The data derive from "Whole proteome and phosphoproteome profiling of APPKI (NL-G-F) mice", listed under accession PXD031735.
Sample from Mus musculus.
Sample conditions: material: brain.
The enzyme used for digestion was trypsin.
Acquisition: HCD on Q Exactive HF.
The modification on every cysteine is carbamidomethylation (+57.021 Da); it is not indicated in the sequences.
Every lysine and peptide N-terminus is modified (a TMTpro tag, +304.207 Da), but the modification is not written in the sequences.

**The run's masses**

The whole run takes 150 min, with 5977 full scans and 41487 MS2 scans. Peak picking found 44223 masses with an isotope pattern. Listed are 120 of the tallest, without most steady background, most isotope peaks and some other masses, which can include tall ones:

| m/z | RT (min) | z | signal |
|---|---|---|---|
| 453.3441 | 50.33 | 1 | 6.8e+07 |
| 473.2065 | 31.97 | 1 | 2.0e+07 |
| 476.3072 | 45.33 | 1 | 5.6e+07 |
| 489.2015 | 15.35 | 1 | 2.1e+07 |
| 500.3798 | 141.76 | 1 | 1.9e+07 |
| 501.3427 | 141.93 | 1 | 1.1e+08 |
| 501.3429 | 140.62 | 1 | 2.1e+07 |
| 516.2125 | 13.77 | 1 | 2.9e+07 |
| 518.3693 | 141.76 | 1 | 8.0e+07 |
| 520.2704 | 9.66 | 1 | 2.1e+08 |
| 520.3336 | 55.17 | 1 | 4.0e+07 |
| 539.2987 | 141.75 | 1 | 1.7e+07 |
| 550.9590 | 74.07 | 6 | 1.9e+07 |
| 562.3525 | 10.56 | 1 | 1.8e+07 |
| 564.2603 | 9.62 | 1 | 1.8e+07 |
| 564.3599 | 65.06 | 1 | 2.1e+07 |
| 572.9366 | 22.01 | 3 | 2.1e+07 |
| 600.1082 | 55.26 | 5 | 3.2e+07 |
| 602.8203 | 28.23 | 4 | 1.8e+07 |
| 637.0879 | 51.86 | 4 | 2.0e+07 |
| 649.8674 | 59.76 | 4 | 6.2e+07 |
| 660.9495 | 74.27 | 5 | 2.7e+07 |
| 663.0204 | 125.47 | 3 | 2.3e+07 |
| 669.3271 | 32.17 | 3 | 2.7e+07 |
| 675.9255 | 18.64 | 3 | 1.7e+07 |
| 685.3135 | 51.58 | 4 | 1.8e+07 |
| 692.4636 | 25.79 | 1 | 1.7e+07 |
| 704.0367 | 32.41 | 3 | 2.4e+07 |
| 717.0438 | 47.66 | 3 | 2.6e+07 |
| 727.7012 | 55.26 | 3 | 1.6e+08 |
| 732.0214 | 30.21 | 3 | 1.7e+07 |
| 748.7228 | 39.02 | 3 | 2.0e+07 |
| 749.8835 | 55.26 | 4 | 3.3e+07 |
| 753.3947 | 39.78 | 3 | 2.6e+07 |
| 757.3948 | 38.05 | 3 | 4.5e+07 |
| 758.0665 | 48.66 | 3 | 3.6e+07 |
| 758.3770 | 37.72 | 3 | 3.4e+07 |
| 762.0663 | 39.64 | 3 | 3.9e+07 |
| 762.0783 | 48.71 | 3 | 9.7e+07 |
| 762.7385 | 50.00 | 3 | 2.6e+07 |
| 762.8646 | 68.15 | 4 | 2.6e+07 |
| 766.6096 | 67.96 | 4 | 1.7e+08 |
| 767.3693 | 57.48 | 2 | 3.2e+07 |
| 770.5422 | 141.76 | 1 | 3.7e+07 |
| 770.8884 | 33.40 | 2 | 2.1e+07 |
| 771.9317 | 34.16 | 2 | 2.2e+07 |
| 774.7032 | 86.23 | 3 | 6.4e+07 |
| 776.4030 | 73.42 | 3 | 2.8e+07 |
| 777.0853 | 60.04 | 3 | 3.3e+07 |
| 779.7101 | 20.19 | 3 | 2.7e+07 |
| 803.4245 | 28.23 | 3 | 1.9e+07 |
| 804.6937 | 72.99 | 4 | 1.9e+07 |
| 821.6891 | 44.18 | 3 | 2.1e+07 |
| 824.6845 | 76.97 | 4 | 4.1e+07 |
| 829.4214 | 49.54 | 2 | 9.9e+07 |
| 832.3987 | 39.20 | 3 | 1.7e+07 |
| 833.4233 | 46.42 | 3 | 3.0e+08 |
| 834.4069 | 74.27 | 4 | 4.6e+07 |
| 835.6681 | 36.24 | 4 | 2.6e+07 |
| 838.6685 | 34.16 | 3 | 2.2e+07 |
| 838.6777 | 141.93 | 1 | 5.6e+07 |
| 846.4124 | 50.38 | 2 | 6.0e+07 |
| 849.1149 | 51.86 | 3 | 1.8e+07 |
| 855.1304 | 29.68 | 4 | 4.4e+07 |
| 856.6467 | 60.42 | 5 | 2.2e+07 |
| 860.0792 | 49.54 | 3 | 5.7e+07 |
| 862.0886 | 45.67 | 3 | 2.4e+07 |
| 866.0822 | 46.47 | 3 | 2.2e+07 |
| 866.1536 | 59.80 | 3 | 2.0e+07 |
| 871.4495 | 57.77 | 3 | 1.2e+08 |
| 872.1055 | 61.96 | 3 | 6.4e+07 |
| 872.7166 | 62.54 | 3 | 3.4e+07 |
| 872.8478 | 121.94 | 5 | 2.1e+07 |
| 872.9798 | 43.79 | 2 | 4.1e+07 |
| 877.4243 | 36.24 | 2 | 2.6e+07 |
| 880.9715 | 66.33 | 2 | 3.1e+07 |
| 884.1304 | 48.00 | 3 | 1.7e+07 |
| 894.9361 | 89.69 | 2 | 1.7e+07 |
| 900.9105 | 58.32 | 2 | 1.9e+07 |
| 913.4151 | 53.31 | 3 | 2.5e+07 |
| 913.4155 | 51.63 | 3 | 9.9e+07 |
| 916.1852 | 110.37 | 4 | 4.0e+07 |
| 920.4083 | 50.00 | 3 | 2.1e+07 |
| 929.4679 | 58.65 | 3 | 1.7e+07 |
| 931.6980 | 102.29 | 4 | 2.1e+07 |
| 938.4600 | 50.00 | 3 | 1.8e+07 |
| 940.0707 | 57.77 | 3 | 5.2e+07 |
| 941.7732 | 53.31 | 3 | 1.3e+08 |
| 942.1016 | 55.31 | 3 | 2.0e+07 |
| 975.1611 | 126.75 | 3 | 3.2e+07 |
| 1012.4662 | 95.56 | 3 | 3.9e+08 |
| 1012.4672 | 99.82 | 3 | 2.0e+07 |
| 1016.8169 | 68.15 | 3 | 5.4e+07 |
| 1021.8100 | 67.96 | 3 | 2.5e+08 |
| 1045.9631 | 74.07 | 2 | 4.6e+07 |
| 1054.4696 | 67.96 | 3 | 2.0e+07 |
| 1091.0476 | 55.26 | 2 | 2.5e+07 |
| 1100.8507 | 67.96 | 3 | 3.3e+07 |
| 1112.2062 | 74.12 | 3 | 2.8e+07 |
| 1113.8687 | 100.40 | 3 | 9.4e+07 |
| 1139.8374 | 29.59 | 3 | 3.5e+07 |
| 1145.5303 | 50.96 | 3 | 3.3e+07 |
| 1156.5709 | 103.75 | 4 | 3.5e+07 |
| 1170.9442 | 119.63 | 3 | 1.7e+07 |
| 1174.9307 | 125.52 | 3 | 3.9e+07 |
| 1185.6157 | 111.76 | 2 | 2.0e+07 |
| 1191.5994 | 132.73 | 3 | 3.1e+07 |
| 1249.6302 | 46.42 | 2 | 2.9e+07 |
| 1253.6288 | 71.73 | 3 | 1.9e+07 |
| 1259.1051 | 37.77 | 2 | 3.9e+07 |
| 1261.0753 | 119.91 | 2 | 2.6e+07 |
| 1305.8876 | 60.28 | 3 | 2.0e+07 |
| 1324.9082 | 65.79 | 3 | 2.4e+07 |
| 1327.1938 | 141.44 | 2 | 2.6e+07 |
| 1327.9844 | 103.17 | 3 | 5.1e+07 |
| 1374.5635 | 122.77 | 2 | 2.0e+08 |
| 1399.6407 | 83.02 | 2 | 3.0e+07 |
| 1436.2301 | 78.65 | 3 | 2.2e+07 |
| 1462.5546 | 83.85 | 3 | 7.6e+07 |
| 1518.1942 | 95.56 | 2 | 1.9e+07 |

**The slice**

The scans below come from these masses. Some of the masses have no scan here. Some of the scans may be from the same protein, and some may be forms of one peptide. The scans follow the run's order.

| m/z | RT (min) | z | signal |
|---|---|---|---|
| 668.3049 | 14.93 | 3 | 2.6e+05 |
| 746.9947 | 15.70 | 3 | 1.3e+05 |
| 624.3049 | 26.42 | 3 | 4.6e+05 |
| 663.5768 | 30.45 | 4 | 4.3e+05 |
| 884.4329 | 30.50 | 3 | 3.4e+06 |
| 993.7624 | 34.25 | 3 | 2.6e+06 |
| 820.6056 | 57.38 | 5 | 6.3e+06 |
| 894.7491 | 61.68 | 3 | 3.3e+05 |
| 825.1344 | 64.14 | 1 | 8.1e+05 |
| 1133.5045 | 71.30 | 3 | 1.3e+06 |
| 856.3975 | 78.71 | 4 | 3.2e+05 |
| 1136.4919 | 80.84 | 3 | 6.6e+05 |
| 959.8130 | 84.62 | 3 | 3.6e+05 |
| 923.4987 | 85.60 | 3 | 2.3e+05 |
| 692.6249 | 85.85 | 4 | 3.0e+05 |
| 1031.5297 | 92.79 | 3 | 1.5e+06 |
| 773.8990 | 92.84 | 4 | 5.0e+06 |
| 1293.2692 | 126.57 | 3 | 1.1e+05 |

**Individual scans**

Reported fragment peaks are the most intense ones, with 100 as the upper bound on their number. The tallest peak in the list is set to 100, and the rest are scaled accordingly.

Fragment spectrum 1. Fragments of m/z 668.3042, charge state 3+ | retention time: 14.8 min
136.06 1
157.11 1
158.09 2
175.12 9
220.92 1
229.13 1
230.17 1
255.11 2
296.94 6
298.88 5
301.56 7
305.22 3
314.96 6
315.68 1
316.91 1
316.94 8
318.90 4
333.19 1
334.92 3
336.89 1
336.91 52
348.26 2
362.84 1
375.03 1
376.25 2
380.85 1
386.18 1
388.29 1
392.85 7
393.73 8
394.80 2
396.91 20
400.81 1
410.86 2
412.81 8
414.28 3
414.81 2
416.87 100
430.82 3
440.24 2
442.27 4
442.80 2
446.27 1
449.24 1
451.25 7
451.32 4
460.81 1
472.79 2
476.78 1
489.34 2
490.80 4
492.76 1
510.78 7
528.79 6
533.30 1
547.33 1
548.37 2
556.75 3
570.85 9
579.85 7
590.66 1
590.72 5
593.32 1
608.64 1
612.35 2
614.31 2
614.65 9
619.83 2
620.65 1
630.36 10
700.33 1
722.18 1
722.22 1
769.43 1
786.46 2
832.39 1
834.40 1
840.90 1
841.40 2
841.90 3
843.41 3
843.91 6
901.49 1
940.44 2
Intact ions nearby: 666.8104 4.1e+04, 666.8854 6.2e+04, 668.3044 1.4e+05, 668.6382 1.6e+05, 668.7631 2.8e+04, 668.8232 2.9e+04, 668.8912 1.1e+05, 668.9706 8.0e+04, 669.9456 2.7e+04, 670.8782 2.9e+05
Peptide: HS[Phospho]SGSM[Oxidation]DDRPSISAR 45%; or HSS[Phospho]GSM[Oxidation]DDRPSISAR 25%; or HSSGS[Phospho]M[Oxidation]DDRPSISAR 15%
The doubt is over which residue is modified.
Protein: Small G protein signaling modulator 1 (Sgsm1, Q8BPQ7)
Ion assignments, taking the likeliest candidate:
  175.12 y(1)+
  333.19 y(3)+
  446.27 y(4)+
  533.30 y(5)+
  630.36 y(6)+
  315.68 y(6)++
  786.46 y(7)+
  393.73 y(7)++
  901.49 y(8)+
  451.25 y(8)++
  442.27 b(1)+
  157.11 y(1)-H2O+
  158.09 y(1)-NH3+
  229.13 y(2)-NH3+
  612.35 y(6)-H2O+
  769.43 y(7)-NH3+
  414.28 a(1)+
  305.22 intact tag

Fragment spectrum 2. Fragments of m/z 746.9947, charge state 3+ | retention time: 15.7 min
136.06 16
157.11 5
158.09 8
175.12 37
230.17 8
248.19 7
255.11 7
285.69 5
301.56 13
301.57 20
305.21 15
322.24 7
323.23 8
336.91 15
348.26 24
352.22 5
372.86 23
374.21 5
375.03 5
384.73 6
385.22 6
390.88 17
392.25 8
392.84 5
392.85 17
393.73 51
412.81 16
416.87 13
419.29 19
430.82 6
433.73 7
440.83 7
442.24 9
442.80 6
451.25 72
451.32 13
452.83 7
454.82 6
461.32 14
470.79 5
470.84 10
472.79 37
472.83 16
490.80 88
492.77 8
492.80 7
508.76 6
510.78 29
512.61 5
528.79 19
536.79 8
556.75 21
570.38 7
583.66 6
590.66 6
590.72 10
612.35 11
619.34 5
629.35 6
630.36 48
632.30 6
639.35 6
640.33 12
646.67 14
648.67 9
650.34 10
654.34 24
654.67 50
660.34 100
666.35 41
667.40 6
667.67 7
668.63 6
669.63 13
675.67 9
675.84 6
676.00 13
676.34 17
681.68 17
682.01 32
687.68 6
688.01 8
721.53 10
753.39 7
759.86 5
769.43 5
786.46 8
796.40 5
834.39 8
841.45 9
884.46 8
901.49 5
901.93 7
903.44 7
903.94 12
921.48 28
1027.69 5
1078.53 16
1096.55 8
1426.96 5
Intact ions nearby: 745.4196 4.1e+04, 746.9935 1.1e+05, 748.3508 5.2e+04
Peptide: RHS[Phospho]S[Phospho]GSM[Oxidation]DDRPSISAR 40%; or RHSS[Phospho]GS[Phospho]M[Oxidation]DDRPSISAR 30%; or RHS[Phospho]SGS[Phospho]M[Oxidation]DDRPSISAR 25%
The doubt is over which residue is modified.
Protein: Small G protein signaling modulator 1 (Sgsm1, Q8BPQ7)
Ion assignments, taking the likeliest candidate:
  175.12 y(1)+
  630.36 y(6)+
  786.46 y(7)+
  393.73 y(7)++
  901.49 y(8)+
  451.25 y(8)++
  508.76 y(9)++
  461.32 b(1)+
  157.11 y(1)-H2O+
  158.09 y(1)-NH3+
  612.35 y(6)-H2O+
  769.43 y(7)-NH3+
  384.73 y(7)-H2O++
  385.22 y(7)-NH3++
  884.46 y(8)-NH3+
  442.24 y(8)-H2O++
  667.40 b(3)-H3PO4+
  834.39 b(4)-H3PO4+
  570.38 a(2)+
  305.21 intact tag

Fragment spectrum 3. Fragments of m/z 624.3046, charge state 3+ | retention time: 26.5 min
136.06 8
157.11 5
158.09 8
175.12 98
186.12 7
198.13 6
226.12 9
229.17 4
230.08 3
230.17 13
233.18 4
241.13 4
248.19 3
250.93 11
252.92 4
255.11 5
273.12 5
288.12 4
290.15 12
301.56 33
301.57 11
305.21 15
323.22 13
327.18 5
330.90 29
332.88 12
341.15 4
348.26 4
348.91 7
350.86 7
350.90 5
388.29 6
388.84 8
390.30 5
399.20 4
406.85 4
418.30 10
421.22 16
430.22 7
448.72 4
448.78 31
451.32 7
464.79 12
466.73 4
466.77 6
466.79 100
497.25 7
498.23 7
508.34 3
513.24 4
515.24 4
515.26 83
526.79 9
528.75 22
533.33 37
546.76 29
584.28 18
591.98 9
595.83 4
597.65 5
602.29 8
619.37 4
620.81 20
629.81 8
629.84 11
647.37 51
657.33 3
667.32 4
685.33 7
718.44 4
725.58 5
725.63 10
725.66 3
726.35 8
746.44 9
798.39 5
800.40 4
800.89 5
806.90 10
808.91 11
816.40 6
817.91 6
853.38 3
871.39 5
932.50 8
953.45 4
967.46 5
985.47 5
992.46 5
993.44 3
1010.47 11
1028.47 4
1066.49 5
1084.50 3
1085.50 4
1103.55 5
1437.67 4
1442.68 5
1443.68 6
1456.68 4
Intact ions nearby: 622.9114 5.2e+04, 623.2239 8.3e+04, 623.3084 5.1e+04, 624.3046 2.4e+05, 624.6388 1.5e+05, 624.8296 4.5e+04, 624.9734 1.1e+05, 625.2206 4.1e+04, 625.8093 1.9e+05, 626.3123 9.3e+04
Peptide: LDNVGETRS[Phospho]PQDR 90%; or LDNVGET[Phospho]RSPQDR 5%
The doubt is over which residue is modified.
Protein: Voltage-gated delayed rectifier potassium channel KCNH1 (Kcnh1, Q60603)
Ion assignments, taking the likeliest candidate:
  175.12 y(1)+
  290.15 y(2)+
  515.26 y(4)+
  418.30 b(1)+
  533.33 b(2)+
  647.37 b(3)+
  746.44 b(4)+
  932.50 b(6)+
  157.11 y(1)-H2O+
  158.09 y(1)-NH3+
  273.12 y(2)-NH3+
  497.25 y(4)-H2O+
  498.23 y(4)-NH3+
  584.28 y(5)-H3PO4+
  421.22 y(7)-H3PO4++
  620.81 y(11)-H3PO4++
  629.84 b(9)-H3PO4++
  390.30 a(1)+
  619.37 a(3)+
  718.44 a(4)+
  288.12 internal GET
  341.15 internal PQD
  305.21 intact tag

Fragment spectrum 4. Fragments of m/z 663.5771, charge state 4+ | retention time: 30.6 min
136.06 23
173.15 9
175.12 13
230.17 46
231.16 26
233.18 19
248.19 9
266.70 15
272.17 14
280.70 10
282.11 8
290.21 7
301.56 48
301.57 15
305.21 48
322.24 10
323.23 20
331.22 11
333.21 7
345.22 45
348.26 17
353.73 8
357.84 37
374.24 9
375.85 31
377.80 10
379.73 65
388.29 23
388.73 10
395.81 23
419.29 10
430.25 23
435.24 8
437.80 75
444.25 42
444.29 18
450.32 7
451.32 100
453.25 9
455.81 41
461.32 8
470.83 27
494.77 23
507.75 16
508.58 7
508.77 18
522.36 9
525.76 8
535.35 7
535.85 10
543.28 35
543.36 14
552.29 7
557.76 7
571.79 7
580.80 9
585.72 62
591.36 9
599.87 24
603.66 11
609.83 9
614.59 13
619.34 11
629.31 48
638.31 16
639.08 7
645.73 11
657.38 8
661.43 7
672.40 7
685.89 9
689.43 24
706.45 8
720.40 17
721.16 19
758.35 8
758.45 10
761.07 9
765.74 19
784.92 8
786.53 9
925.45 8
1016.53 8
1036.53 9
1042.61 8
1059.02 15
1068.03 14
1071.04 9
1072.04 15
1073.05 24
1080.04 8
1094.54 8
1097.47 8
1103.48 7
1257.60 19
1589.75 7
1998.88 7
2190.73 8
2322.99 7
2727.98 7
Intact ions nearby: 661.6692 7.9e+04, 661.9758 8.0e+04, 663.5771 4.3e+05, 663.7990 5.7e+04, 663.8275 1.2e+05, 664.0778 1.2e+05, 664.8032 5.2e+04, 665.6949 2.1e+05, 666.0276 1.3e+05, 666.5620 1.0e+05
Peptide: RVES[Phospho]EES[Phospho]GDEEGKK 99%
Protein: Protein phosphatase 1 regulatory subunit 7 (Ppp1r7, Q3UM45)
Ion assignments:
  451.32 y(1)+
  470.83 y(3)++
  535.35 y(4)++
  599.87 y(5)++
  657.38 y(6)++
  685.89 y(7)++
  461.32 b(1)+
  231.16 b(1)++
  280.70 b(2)++
  689.43 b(3)+
  345.22 b(3)++
  557.76 b(6)++
  720.40 y(8)-H3PO4++
  784.92 y(9)-H3PO4++
  543.36 b(2)-NH3+
  672.40 b(3)-NH3+
  758.45 b(4)-H3PO4+
  379.73 b(4)-H3PO4++
  444.25 b(5)-H3PO4++
  1016.53 b(6)-H3PO4+
  508.77 b(6)-H3PO4++
  661.43 a(3)+
  639.08 prec-H3PO4++++
  305.21 intact tag

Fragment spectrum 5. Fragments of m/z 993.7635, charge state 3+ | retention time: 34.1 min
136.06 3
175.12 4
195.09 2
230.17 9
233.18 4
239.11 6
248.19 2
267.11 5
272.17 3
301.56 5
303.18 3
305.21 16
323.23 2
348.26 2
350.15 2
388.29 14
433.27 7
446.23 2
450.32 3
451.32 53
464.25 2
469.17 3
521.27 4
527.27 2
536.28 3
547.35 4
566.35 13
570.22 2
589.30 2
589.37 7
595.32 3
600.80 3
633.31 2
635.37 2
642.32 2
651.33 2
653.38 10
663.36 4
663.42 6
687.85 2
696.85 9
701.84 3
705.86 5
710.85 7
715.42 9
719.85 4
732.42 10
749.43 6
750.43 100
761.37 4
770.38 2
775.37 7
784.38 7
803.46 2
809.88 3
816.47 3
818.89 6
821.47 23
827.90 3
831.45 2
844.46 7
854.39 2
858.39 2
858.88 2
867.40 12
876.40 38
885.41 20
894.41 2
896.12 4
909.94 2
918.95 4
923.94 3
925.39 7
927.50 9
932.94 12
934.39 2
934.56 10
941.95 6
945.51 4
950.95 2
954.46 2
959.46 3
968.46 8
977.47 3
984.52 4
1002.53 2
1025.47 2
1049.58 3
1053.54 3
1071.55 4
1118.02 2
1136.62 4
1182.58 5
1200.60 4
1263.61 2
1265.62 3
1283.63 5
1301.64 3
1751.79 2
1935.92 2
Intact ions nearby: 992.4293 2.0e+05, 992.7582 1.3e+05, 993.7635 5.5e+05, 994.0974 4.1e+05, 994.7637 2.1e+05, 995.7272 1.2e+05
Peptide: QRGS[Phospho]ETGS[Phospho]ET[Phospho]HESDLAPSDK 80%; or QRGSET[Phospho]GS[Phospho]ET[Phospho]HESDLAPSDK 5%
The doubt is over which residue is modified.
Protein: Protein PRRC2A (Prrc2a, Q7TSC1)
Ion assignments, taking the likeliest candidate:
  451.32 y(1)+
  566.35 y(2)+
  653.38 y(3)+
  750.43 y(4)+
  821.47 y(5)+
  934.56 y(6)+
  1049.58 y(7)+
  1136.62 y(8)+
  433.27 b(1)+
  589.37 b(2)+
  635.37 y(3)-H2O+
  732.42 y(4)-H2O+
  803.46 y(5)-H2O+
  715.42 b(4)-H3PO4+
  844.46 b(5)-H3PO4+
  945.51 b(6)-H3PO4+
  1025.47 b(6)-H2O+
  1002.53 b(7)-H3PO4+
  239.11 internal HE-CO
  267.11 internal HE
  469.17 internal HESD
  305.21 intact tag

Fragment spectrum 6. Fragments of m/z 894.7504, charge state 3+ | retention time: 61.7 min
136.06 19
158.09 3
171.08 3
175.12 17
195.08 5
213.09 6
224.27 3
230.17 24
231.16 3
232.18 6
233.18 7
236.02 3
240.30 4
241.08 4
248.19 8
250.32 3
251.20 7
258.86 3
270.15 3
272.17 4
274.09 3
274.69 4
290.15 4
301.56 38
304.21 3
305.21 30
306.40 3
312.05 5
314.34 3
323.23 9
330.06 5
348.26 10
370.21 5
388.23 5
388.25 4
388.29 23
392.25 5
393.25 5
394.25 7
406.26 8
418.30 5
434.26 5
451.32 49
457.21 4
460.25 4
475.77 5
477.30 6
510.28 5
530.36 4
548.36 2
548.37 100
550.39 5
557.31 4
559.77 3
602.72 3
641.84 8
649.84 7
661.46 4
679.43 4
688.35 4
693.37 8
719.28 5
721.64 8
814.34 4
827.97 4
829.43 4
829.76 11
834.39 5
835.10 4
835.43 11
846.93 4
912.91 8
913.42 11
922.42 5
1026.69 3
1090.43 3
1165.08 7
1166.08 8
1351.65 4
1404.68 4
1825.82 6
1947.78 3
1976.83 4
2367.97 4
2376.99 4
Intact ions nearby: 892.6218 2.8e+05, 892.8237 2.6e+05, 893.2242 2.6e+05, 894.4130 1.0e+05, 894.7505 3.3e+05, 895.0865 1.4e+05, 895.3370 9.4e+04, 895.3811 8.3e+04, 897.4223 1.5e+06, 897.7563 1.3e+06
Peptide: TASETRS[Phospho]EGSEY[Phospho]EEIPK at M+1 40%; or TASETRS[Phospho]EGS[Phospho]EYEEIPK at M+1 25%; or TASETRSEGS[Phospho]EY[Phospho]EEIPK at M+1 5%
The doubt is over which residue is modified.
Protein: Protein PRRC2A (Prrc2a, Q7TSC1), if the peptide is right
Ion assignments, taking the likeliest candidate:
  451.32 y(1)+
  548.37 y(2)+
  274.69 y(2)++
  661.46 y(3)+
  406.26 b(1)+
  477.30 b(2)+
  693.37 b(4)+
  475.77 b(6)++
  530.36 y(2)-H2O+
  510.28 b(7)-H3PO4++
  305.21 intact tag

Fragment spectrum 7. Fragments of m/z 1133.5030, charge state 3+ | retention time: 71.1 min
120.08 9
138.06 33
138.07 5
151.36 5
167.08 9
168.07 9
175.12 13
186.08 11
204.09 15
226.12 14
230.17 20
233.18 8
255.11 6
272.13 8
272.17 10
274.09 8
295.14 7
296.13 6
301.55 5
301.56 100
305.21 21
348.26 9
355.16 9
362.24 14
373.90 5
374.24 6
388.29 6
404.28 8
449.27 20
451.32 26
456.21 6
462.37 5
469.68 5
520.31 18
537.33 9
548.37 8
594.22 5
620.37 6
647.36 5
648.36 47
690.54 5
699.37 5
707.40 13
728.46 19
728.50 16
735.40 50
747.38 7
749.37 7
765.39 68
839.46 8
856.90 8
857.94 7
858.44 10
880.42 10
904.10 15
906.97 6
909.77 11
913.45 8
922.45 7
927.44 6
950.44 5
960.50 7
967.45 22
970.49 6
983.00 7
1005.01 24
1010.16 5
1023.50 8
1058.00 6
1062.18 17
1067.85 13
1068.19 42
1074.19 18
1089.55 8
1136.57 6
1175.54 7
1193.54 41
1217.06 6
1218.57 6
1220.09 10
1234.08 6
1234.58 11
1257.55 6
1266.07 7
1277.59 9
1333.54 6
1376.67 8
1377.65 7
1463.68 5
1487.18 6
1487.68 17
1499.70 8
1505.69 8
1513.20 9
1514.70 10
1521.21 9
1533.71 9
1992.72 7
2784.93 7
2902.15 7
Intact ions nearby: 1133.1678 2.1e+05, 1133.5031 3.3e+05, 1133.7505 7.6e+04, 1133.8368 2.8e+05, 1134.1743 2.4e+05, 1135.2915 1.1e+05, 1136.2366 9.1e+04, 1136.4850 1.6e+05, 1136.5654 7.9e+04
Peptide: GSAQSPQETGEIS[Phospho]RPQS[Phospho]PESDRDIFGAS at M+1 50%; or GSAQSPQET[Phospho]GEISRPQS[Phospho]PESDRDIFGAS at M+1 45%
The doubt is over which residue is modified.
Protein: Voltage-gated delayed rectifier potassium channel KCNH1 (Kcnh1, Q60603)
Ion assignments, taking the likeliest candidate:
  765.39 y(7)+
  880.42 y(8)+
  967.45 y(9)+
  1193.54 y(11)+
  362.24 b(1)+
  449.27 b(2)+
  520.31 b(3)+
  648.36 b(4)+
  735.40 b(5)+
  960.50 b(7)+
  1089.55 b(8)+
  1376.67 b(11)+
  747.38 y(7)-H2O+
  1175.54 y(11)-H2O+
  1487.68 y(14)-H3PO4+
  857.94 b(14)-H3PO4++
  970.49 b(16)-H3PO4++
  1533.71 b(25)-H3PO4++
  620.37 a(4)+
  707.40 a(5)+
  355.16 internal PQE
  456.21 internal PQET
  120.08 immonium F
  305.21 intact tag
  858.44 b(14)-H3PO4++ isotope

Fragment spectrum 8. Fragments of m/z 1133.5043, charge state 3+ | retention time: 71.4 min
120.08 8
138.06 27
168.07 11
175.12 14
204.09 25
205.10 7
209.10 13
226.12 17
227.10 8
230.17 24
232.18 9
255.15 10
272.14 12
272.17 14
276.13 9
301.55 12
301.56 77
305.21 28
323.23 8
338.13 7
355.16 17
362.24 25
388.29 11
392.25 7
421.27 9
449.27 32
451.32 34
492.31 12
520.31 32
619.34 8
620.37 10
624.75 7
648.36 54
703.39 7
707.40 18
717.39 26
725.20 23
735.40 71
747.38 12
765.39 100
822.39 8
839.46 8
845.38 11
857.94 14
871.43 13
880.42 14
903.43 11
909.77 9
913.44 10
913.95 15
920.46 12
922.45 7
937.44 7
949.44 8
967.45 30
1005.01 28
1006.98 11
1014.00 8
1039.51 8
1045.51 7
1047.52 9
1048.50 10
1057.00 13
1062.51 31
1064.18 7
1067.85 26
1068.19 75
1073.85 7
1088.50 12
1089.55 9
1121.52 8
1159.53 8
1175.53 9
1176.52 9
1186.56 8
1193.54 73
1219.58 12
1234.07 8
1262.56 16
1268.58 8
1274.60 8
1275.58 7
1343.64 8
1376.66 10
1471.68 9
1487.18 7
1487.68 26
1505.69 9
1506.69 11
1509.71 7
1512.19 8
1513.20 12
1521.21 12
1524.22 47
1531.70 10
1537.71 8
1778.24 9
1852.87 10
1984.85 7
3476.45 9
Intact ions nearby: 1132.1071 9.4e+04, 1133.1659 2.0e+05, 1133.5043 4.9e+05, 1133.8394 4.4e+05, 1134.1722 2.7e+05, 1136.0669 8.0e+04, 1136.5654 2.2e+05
Peptide: GSAQSPQETGEIS[Phospho]RPQS[Phospho]PESDRDIFGAS at M+1 65%; or GSAQSPQET[Phospho]GEISRPQS[Phospho]PESDRDIFGAS at M+1 35%
The doubt is over which residue is modified.
Protein: Voltage-gated delayed rectifier potassium channel KCNH1 (Kcnh1, Q60603)
Ion assignments, taking the likeliest candidate:
  765.39 y(7)+
  880.42 y(8)+
  967.45 y(9)+
  1193.54 y(11)+
  362.24 b(1)+
  449.27 b(2)+
  520.31 b(3)+
  648.36 b(4)+
  735.40 b(5)+
  1089.55 b(8)+
  1376.66 b(11)+
  747.38 y(7)-H2O+
  949.44 y(9)-H2O+
  1175.53 y(11)-H2O+
  1176.52 y(11)-NH3+
  1262.56 y(12)-H3PO4+
  1487.68 y(14)-H3PO4+
  822.39 y(15)-H3PO4++
  717.39 b(5)-H2O+
  857.94 b(14)-H3PO4++
  421.27 a(2)+
  492.31 a(3)+
  620.37 a(4)+
  707.40 a(5)+
  276.13 internal FGA
  355.16 internal PQE
  120.08 immonium F
  305.21 intact tag

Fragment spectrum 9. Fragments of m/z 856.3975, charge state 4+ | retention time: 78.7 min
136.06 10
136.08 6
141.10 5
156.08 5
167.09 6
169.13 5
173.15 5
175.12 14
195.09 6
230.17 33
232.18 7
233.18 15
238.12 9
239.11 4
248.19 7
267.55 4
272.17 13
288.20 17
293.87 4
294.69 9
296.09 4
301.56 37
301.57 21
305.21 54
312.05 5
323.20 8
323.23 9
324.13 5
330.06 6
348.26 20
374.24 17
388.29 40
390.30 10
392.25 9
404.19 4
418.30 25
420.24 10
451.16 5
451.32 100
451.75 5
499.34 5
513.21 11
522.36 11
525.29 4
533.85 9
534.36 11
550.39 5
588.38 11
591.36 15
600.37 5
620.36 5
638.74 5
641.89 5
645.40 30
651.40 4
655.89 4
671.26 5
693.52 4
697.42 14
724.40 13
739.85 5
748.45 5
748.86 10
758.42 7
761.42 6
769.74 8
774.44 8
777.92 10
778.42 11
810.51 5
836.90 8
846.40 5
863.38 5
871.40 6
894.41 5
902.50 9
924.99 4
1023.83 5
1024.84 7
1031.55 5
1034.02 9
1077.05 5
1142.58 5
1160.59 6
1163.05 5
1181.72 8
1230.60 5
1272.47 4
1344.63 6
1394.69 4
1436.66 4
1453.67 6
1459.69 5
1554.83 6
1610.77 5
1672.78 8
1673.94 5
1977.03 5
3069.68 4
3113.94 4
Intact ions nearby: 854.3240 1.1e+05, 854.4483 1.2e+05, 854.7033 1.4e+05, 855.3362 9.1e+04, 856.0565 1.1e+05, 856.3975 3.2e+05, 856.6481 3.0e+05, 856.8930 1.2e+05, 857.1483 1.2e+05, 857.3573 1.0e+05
Peptide: LKFS[Phospho]DEEDGRDS[Phospho]DEEGAEGHK 99%
Protein: Protein PRRC2A (Prrc2a, Q7TSC1)
Ion assignments:
  451.32 y(1)+
  588.38 y(2)+
  294.69 y(2)++
  645.40 y(3)+
  323.20 y(3)++
  774.44 y(4)+
  902.50 y(6)+
  451.75 y(6)++
  1031.55 y(7)+
  1160.59 y(8)+
  418.30 b(1)+
  499.34 b(3)++
  1142.58 y(8)-H2O+
  1344.63 y(10)-H3PO4+
  1672.78 y(13)-H3PO4+
  836.90 y(13)-H3PO4++
  894.41 y(14)-H3PO4++
  533.85 b(4)-H3PO4++
  1181.72 b(5)-H3PO4+
  591.36 b(5)-H3PO4++
  655.89 b(6)-H3PO4++
  1554.83 b(8)-H3PO4+
  777.92 b(8)-H3PO4++
  390.30 a(1)+
  324.13 internal EGH
  305.21 intact tag
  534.36 b(4)-H3PO4++ isotope
  778.42 b(8)-H3PO4++ isotope

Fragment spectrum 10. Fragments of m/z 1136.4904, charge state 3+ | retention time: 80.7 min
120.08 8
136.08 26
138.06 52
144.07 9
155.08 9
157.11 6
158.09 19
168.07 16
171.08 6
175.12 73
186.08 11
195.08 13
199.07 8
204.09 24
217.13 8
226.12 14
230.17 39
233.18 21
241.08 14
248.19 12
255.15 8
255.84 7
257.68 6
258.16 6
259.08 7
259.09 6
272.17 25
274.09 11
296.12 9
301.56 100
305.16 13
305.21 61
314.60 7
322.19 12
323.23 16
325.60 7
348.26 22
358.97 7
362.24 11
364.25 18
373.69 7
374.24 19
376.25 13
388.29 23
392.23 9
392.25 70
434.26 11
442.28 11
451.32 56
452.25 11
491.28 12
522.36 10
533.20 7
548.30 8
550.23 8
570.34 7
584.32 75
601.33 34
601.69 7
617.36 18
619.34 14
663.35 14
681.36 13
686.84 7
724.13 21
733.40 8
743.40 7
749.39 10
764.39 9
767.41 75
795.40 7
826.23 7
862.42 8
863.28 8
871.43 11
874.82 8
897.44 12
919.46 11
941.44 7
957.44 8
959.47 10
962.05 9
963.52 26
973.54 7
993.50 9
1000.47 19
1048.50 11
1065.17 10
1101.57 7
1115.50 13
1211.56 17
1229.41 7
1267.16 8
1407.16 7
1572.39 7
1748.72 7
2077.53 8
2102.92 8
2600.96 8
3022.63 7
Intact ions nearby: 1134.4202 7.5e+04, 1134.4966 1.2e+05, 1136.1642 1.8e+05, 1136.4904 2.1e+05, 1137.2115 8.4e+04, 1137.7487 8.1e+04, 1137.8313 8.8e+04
Peptide: SPQGS[Phospho]SES[Phospho]TSSDKEDDEATDYVFR at M+2 20%; or SPQGS[Phospho]SESTSS[Phospho]DKEDDEATDYVFR at M+2 10%; or SPQGS[Phospho]SEST[Phospho]SSDKEDDEATDYVFR at M+2 10%; or SPQGS[Phospho]SESTS[Phospho]SDKEDDEATDYVFR at M+2 10%
The doubt is over which residue is modified.
Protein: Small G protein signaling modulator 1 (Sgsm1, Q8BPQ7), if the peptide is right
Ion assignments, taking the likeliest candidate:
  175.12 y(1)+
  322.19 y(2)+
  584.32 y(4)+
  871.43 y(7)+
  1000.47 y(8)+
  1115.50 y(9)+
  392.25 b(1)+
  617.36 b(3)+
  157.11 y(1)-H2O+
  158.09 y(1)-NH3+
  305.16 y(2)-NH3+
  743.40 b(5)-H3PO4+
  959.47 b(7)-H3PO4+
  364.25 a(1)+
  120.08 immonium F
  136.08 immonium Y
  305.21 intact tag

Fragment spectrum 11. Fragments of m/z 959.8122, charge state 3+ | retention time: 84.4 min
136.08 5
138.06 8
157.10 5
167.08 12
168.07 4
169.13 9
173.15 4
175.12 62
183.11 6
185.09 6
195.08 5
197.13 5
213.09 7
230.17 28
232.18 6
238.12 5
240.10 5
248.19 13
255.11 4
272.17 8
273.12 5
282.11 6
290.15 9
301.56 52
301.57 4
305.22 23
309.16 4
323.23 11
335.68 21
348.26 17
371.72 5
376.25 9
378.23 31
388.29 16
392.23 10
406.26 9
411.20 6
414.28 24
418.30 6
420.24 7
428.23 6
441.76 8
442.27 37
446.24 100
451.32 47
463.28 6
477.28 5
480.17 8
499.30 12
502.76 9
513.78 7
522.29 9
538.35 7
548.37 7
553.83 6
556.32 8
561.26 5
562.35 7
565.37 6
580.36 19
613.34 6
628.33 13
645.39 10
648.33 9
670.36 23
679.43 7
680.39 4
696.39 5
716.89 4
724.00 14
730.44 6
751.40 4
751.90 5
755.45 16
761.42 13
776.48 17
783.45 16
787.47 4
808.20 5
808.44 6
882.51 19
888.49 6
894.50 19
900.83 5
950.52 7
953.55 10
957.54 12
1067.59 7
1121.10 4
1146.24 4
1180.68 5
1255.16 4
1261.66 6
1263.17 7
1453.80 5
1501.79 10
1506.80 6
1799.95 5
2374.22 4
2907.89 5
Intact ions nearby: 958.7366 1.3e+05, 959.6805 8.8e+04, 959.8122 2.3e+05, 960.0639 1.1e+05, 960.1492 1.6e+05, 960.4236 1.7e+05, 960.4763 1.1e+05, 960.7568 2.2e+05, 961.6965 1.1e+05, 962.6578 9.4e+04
Peptide: HGGGGIVANLS[Phospho]EQS[Phospho]LKDGVDR 99%
Protein: Protein phosphatase 1 regulatory subunit 7 (Ppp1r7, Q3UM45)
Ion assignments:
  175.12 y(1)+
  290.15 y(2)+
  446.24 y(4)+
  561.26 y(5)+
  553.83 y(7)++
  442.27 b(1)+
  499.30 b(2)+
  556.32 b(3)+
  613.34 b(4)+
  670.36 b(5)+
  335.68 b(5)++
  783.45 b(6)+
  392.23 b(6)++
  882.51 b(7)+
  441.76 b(7)++
  953.55 b(8)+
  477.28 b(8)++
  1067.59 b(9)+
  1180.68 b(10)+
  273.12 y(2)-NH3+
  428.23 y(4)-H2O+
  628.33 y(8)-H2O++
  716.89 y(10)-H3PO4++
  1506.80 b(13)-H3PO4+
  414.28 a(1)+
  755.45 a(6)+
  305.22 intact tag

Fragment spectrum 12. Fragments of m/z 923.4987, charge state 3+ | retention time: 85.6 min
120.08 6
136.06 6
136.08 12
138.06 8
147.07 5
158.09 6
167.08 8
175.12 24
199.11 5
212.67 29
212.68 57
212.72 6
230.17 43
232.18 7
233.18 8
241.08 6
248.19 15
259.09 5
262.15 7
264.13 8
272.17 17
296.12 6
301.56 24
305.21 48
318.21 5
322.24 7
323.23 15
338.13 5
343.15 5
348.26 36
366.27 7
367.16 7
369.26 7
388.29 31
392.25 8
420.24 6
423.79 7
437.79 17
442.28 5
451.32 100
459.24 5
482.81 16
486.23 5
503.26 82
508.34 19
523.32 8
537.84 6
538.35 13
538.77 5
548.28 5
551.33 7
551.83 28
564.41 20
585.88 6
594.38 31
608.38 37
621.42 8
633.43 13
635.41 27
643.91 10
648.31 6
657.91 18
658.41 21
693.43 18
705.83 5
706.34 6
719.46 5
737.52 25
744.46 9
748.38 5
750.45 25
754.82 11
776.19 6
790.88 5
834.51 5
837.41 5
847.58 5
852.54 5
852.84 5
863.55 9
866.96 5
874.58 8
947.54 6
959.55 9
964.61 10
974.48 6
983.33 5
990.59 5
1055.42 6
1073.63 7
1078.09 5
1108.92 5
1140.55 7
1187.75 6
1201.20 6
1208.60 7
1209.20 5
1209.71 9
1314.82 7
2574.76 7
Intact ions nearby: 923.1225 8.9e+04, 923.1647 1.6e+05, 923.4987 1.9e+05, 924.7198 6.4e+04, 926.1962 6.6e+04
Peptide: KHGGGGIVANLS[Phospho]EQS[Phospho]LK at M+1 99%
Protein: Protein phosphatase 1 regulatory subunit 7 (Ppp1r7, Q3UM45)
Ion assignments:
  451.32 y(1)+
  564.41 y(2)+
  737.52 b(1)+
  369.26 b(1)++
  874.58 b(2)+
  437.79 b(2)++
  523.32 b(5)++
  551.83 b(6)++
  608.38 b(7)++
  1314.82 b(8)+
  657.91 b(8)++
  693.43 b(9)++
  750.45 b(10)++
  633.43 y(3)-H3PO4+
  305.21 intact tag
  658.41 b(8)++ isotope

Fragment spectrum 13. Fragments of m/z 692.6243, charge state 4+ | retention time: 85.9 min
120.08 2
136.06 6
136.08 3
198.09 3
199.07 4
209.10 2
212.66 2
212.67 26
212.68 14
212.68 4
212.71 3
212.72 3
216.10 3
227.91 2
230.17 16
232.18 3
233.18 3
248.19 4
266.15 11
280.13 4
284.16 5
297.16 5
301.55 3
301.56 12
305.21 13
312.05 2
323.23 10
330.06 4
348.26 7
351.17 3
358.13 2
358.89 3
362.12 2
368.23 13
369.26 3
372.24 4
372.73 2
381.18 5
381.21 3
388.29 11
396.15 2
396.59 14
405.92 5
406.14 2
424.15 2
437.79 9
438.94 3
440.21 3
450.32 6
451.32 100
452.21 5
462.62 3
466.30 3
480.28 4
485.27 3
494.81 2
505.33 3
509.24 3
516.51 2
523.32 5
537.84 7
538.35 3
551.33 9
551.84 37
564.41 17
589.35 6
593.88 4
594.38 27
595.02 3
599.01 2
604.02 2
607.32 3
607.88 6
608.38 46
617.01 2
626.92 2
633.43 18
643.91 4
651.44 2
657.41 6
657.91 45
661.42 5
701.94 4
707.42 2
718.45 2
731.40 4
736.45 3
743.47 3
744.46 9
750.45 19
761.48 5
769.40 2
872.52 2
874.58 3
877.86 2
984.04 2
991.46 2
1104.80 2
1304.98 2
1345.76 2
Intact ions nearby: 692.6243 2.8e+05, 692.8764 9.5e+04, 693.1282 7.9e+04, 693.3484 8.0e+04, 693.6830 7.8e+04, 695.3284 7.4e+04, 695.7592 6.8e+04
Peptide: KHGGGGIVANLS[Phospho]EQS[Phospho]LK 99%
Protein: Protein phosphatase 1 regulatory subunit 7 (Ppp1r7, Q3UM45)
Ion assignments:
  451.32 y(1)+
  564.41 y(2)+
  731.40 y(3)+
  369.26 b(1)++
  874.58 b(2)+
  437.79 b(2)++
  466.30 b(3)++
  494.81 b(4)++
  523.32 b(5)++
  551.84 b(6)++
  368.23 b(6)+++
  608.38 b(7)++
  405.92 b(7)+++
  657.91 b(8)++
  438.94 b(8)+++
  462.62 b(9)+++
  750.45 b(10)++
  633.43 y(3)-H3PO4+
  761.48 y(4)-H3PO4+
  305.21 intact tag

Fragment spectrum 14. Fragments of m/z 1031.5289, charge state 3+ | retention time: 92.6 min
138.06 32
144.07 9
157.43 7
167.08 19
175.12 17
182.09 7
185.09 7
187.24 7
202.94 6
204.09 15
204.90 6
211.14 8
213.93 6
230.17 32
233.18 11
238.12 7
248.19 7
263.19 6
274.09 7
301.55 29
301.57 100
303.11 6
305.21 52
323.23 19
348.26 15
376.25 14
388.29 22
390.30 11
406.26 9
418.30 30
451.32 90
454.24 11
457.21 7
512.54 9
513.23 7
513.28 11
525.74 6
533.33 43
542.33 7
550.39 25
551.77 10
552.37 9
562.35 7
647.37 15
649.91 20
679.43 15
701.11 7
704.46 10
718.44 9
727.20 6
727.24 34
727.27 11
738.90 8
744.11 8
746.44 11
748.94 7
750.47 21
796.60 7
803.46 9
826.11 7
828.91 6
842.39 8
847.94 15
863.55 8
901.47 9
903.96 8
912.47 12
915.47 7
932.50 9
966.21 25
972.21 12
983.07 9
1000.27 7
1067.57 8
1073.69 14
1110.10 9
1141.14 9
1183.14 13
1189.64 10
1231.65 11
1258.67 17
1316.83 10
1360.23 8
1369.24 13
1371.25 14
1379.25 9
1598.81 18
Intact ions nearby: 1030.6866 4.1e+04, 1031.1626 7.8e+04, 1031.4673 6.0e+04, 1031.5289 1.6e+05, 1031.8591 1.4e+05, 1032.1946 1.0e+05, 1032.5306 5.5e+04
Compared with scan 3, this peptide measures about 1221.67 Da heavier. Shared peaks include scan 3's b(1)+, b(2)+, b(3)+, b(4)+ and b(6)+.
Peptide: LDNVGETRS[Phospho]PQDRS[Phospho]PILAEVK 90%; or LDNVGET[Phospho]RSPQDRS[Phospho]PILAEVK 5%
The doubt is over which residue is modified.
Protein: Voltage-gated delayed rectifier potassium channel KCNH1 (Kcnh1, Q60603)
Ion assignments, taking the likeliest candidate:
  451.32 y(1)+
  550.39 y(2)+
  679.43 y(3)+
  750.47 y(4)+
  863.55 y(5)+
  1073.69 y(7)+
  418.30 b(1)+
  533.33 b(2)+
  647.37 b(3)+
  746.44 b(4)+
  803.46 b(5)+
  932.50 b(6)+
  1189.64 b(8)+
  649.91 y(9)-H3PO4++
  1231.65 y(19)-H3PO4++
  915.47 b(6)-NH3+
  1258.67 b(9)-H3PO4+
  1598.81 b(12)-H3PO4+
  390.30 a(1)+
  718.44 a(4)+
  305.21 intact tag

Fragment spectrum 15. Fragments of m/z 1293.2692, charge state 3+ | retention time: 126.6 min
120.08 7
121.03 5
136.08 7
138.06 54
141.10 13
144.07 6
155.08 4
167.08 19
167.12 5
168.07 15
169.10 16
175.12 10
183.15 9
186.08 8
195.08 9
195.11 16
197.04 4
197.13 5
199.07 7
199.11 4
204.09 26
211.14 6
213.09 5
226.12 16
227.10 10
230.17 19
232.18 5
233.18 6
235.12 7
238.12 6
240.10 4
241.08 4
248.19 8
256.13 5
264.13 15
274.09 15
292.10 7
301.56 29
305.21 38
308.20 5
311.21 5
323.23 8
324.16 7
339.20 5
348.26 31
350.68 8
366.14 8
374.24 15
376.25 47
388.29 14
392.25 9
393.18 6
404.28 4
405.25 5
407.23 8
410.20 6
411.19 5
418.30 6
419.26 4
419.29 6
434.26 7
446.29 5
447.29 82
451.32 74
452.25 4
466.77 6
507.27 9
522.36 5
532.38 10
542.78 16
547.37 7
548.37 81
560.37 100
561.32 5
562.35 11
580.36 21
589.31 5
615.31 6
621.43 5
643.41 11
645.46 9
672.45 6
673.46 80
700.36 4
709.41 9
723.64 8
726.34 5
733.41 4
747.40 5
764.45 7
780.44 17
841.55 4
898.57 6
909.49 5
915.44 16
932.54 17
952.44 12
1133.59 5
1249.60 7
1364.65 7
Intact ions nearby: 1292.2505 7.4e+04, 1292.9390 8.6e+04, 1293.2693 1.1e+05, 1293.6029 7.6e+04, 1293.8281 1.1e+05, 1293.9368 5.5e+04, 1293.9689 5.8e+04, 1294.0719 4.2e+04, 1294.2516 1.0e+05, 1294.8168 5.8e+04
Peptide: not identified

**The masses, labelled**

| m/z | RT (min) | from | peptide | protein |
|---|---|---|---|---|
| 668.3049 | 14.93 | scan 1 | HS[Phospho]SGSM[Oxidation]DDRPSISAR (site uncertain) | Sgsm1 |
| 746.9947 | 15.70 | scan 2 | RHS[Phospho]S[Phospho]GSM[Oxidation]DDRPSISAR (site uncertain) | Sgsm1 |
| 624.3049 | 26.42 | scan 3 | LDNVGETRS[Phospho]PQDR (site uncertain) | Kcnh1 |
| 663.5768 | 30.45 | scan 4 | RVES[Phospho]EES[Phospho]GDEEGKK | Ppp1r7 |
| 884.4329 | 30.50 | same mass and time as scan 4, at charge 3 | RVES[Phospho]EES[Phospho]GDEEGKK | Ppp1r7 |
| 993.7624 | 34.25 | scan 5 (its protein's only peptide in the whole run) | QRGS[Phospho]ETGS[Phospho]ET[Phospho]HESDLAPSDK (site uncertain) | Prrc2a (rests on one peptide) |
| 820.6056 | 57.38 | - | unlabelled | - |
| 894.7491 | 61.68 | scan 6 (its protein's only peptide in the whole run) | TASETRS[Phospho]EGSEY[Phospho]EEIPK at M+1 (only a guess) | Prrc2a, if the peptide is right (rests on one peptide) |
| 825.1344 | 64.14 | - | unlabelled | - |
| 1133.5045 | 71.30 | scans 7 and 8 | GSAQSPQETGEIS[Phospho]RPQS[Phospho]PESDRDIFGAS at M+1 (site uncertain) | Kcnh1 |
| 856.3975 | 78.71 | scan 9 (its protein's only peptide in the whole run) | LKFS[Phospho]DEEDGRDS[Phospho]DEEGAEGHK | Prrc2a (rests on one peptide) |
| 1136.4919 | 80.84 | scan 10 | SPQGS[Phospho]SES[Phospho]TSSDKEDDEATDYVFR at M+2 (only a guess) | Sgsm1, if the peptide is right |
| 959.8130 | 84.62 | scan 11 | HGGGGIVANLS[Phospho]EQS[Phospho]LKDGVDR | Ppp1r7 |
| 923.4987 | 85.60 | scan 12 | KHGGGGIVANLS[Phospho]EQS[Phospho]LK at M+1 | Ppp1r7 |
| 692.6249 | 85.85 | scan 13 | KHGGGGIVANLS[Phospho]EQS[Phospho]LK | Ppp1r7 |
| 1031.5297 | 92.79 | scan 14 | LDNVGETRS[Phospho]PQDRS[Phospho]PILAEVK (site uncertain) | Kcnh1 |
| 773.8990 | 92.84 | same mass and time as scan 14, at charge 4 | LDNVGETRS[Phospho]PQDRS[Phospho]PILAEVK (site uncertain) | Kcnh1 |
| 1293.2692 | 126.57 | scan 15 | unlabelled | - |

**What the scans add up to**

- Scans 1 and 2: 2 peptides of Small G protein signaling modulator 1 (Sgsm1, Q8BPQ7). These scans cover residues 227-242 of its 1093 residues. Scan 10 may belong here too.
- Scans 3, 7, 8 and 14: 3 peptides of Voltage-gated delayed rectifier potassium channel KCNH1 (Kcnh1, Q60603). These scans cover residues 891-911 and 962-989 of its 989 residues.
- Scans 4, 11, 12 and 13: 3 peptides of Protein phosphatase 1 regulatory subunit 7 (Ppp1r7, Q3UM45). These scans cover residues 21-55 of its 361 residues.
- Scans 5 and 9: 2 peptides of Protein PRRC2A (Prrc2a, Q7TSC1). These scans cover residues 339-359 and 1101-1120 of its 2158 residues. Scan 6 may belong here too.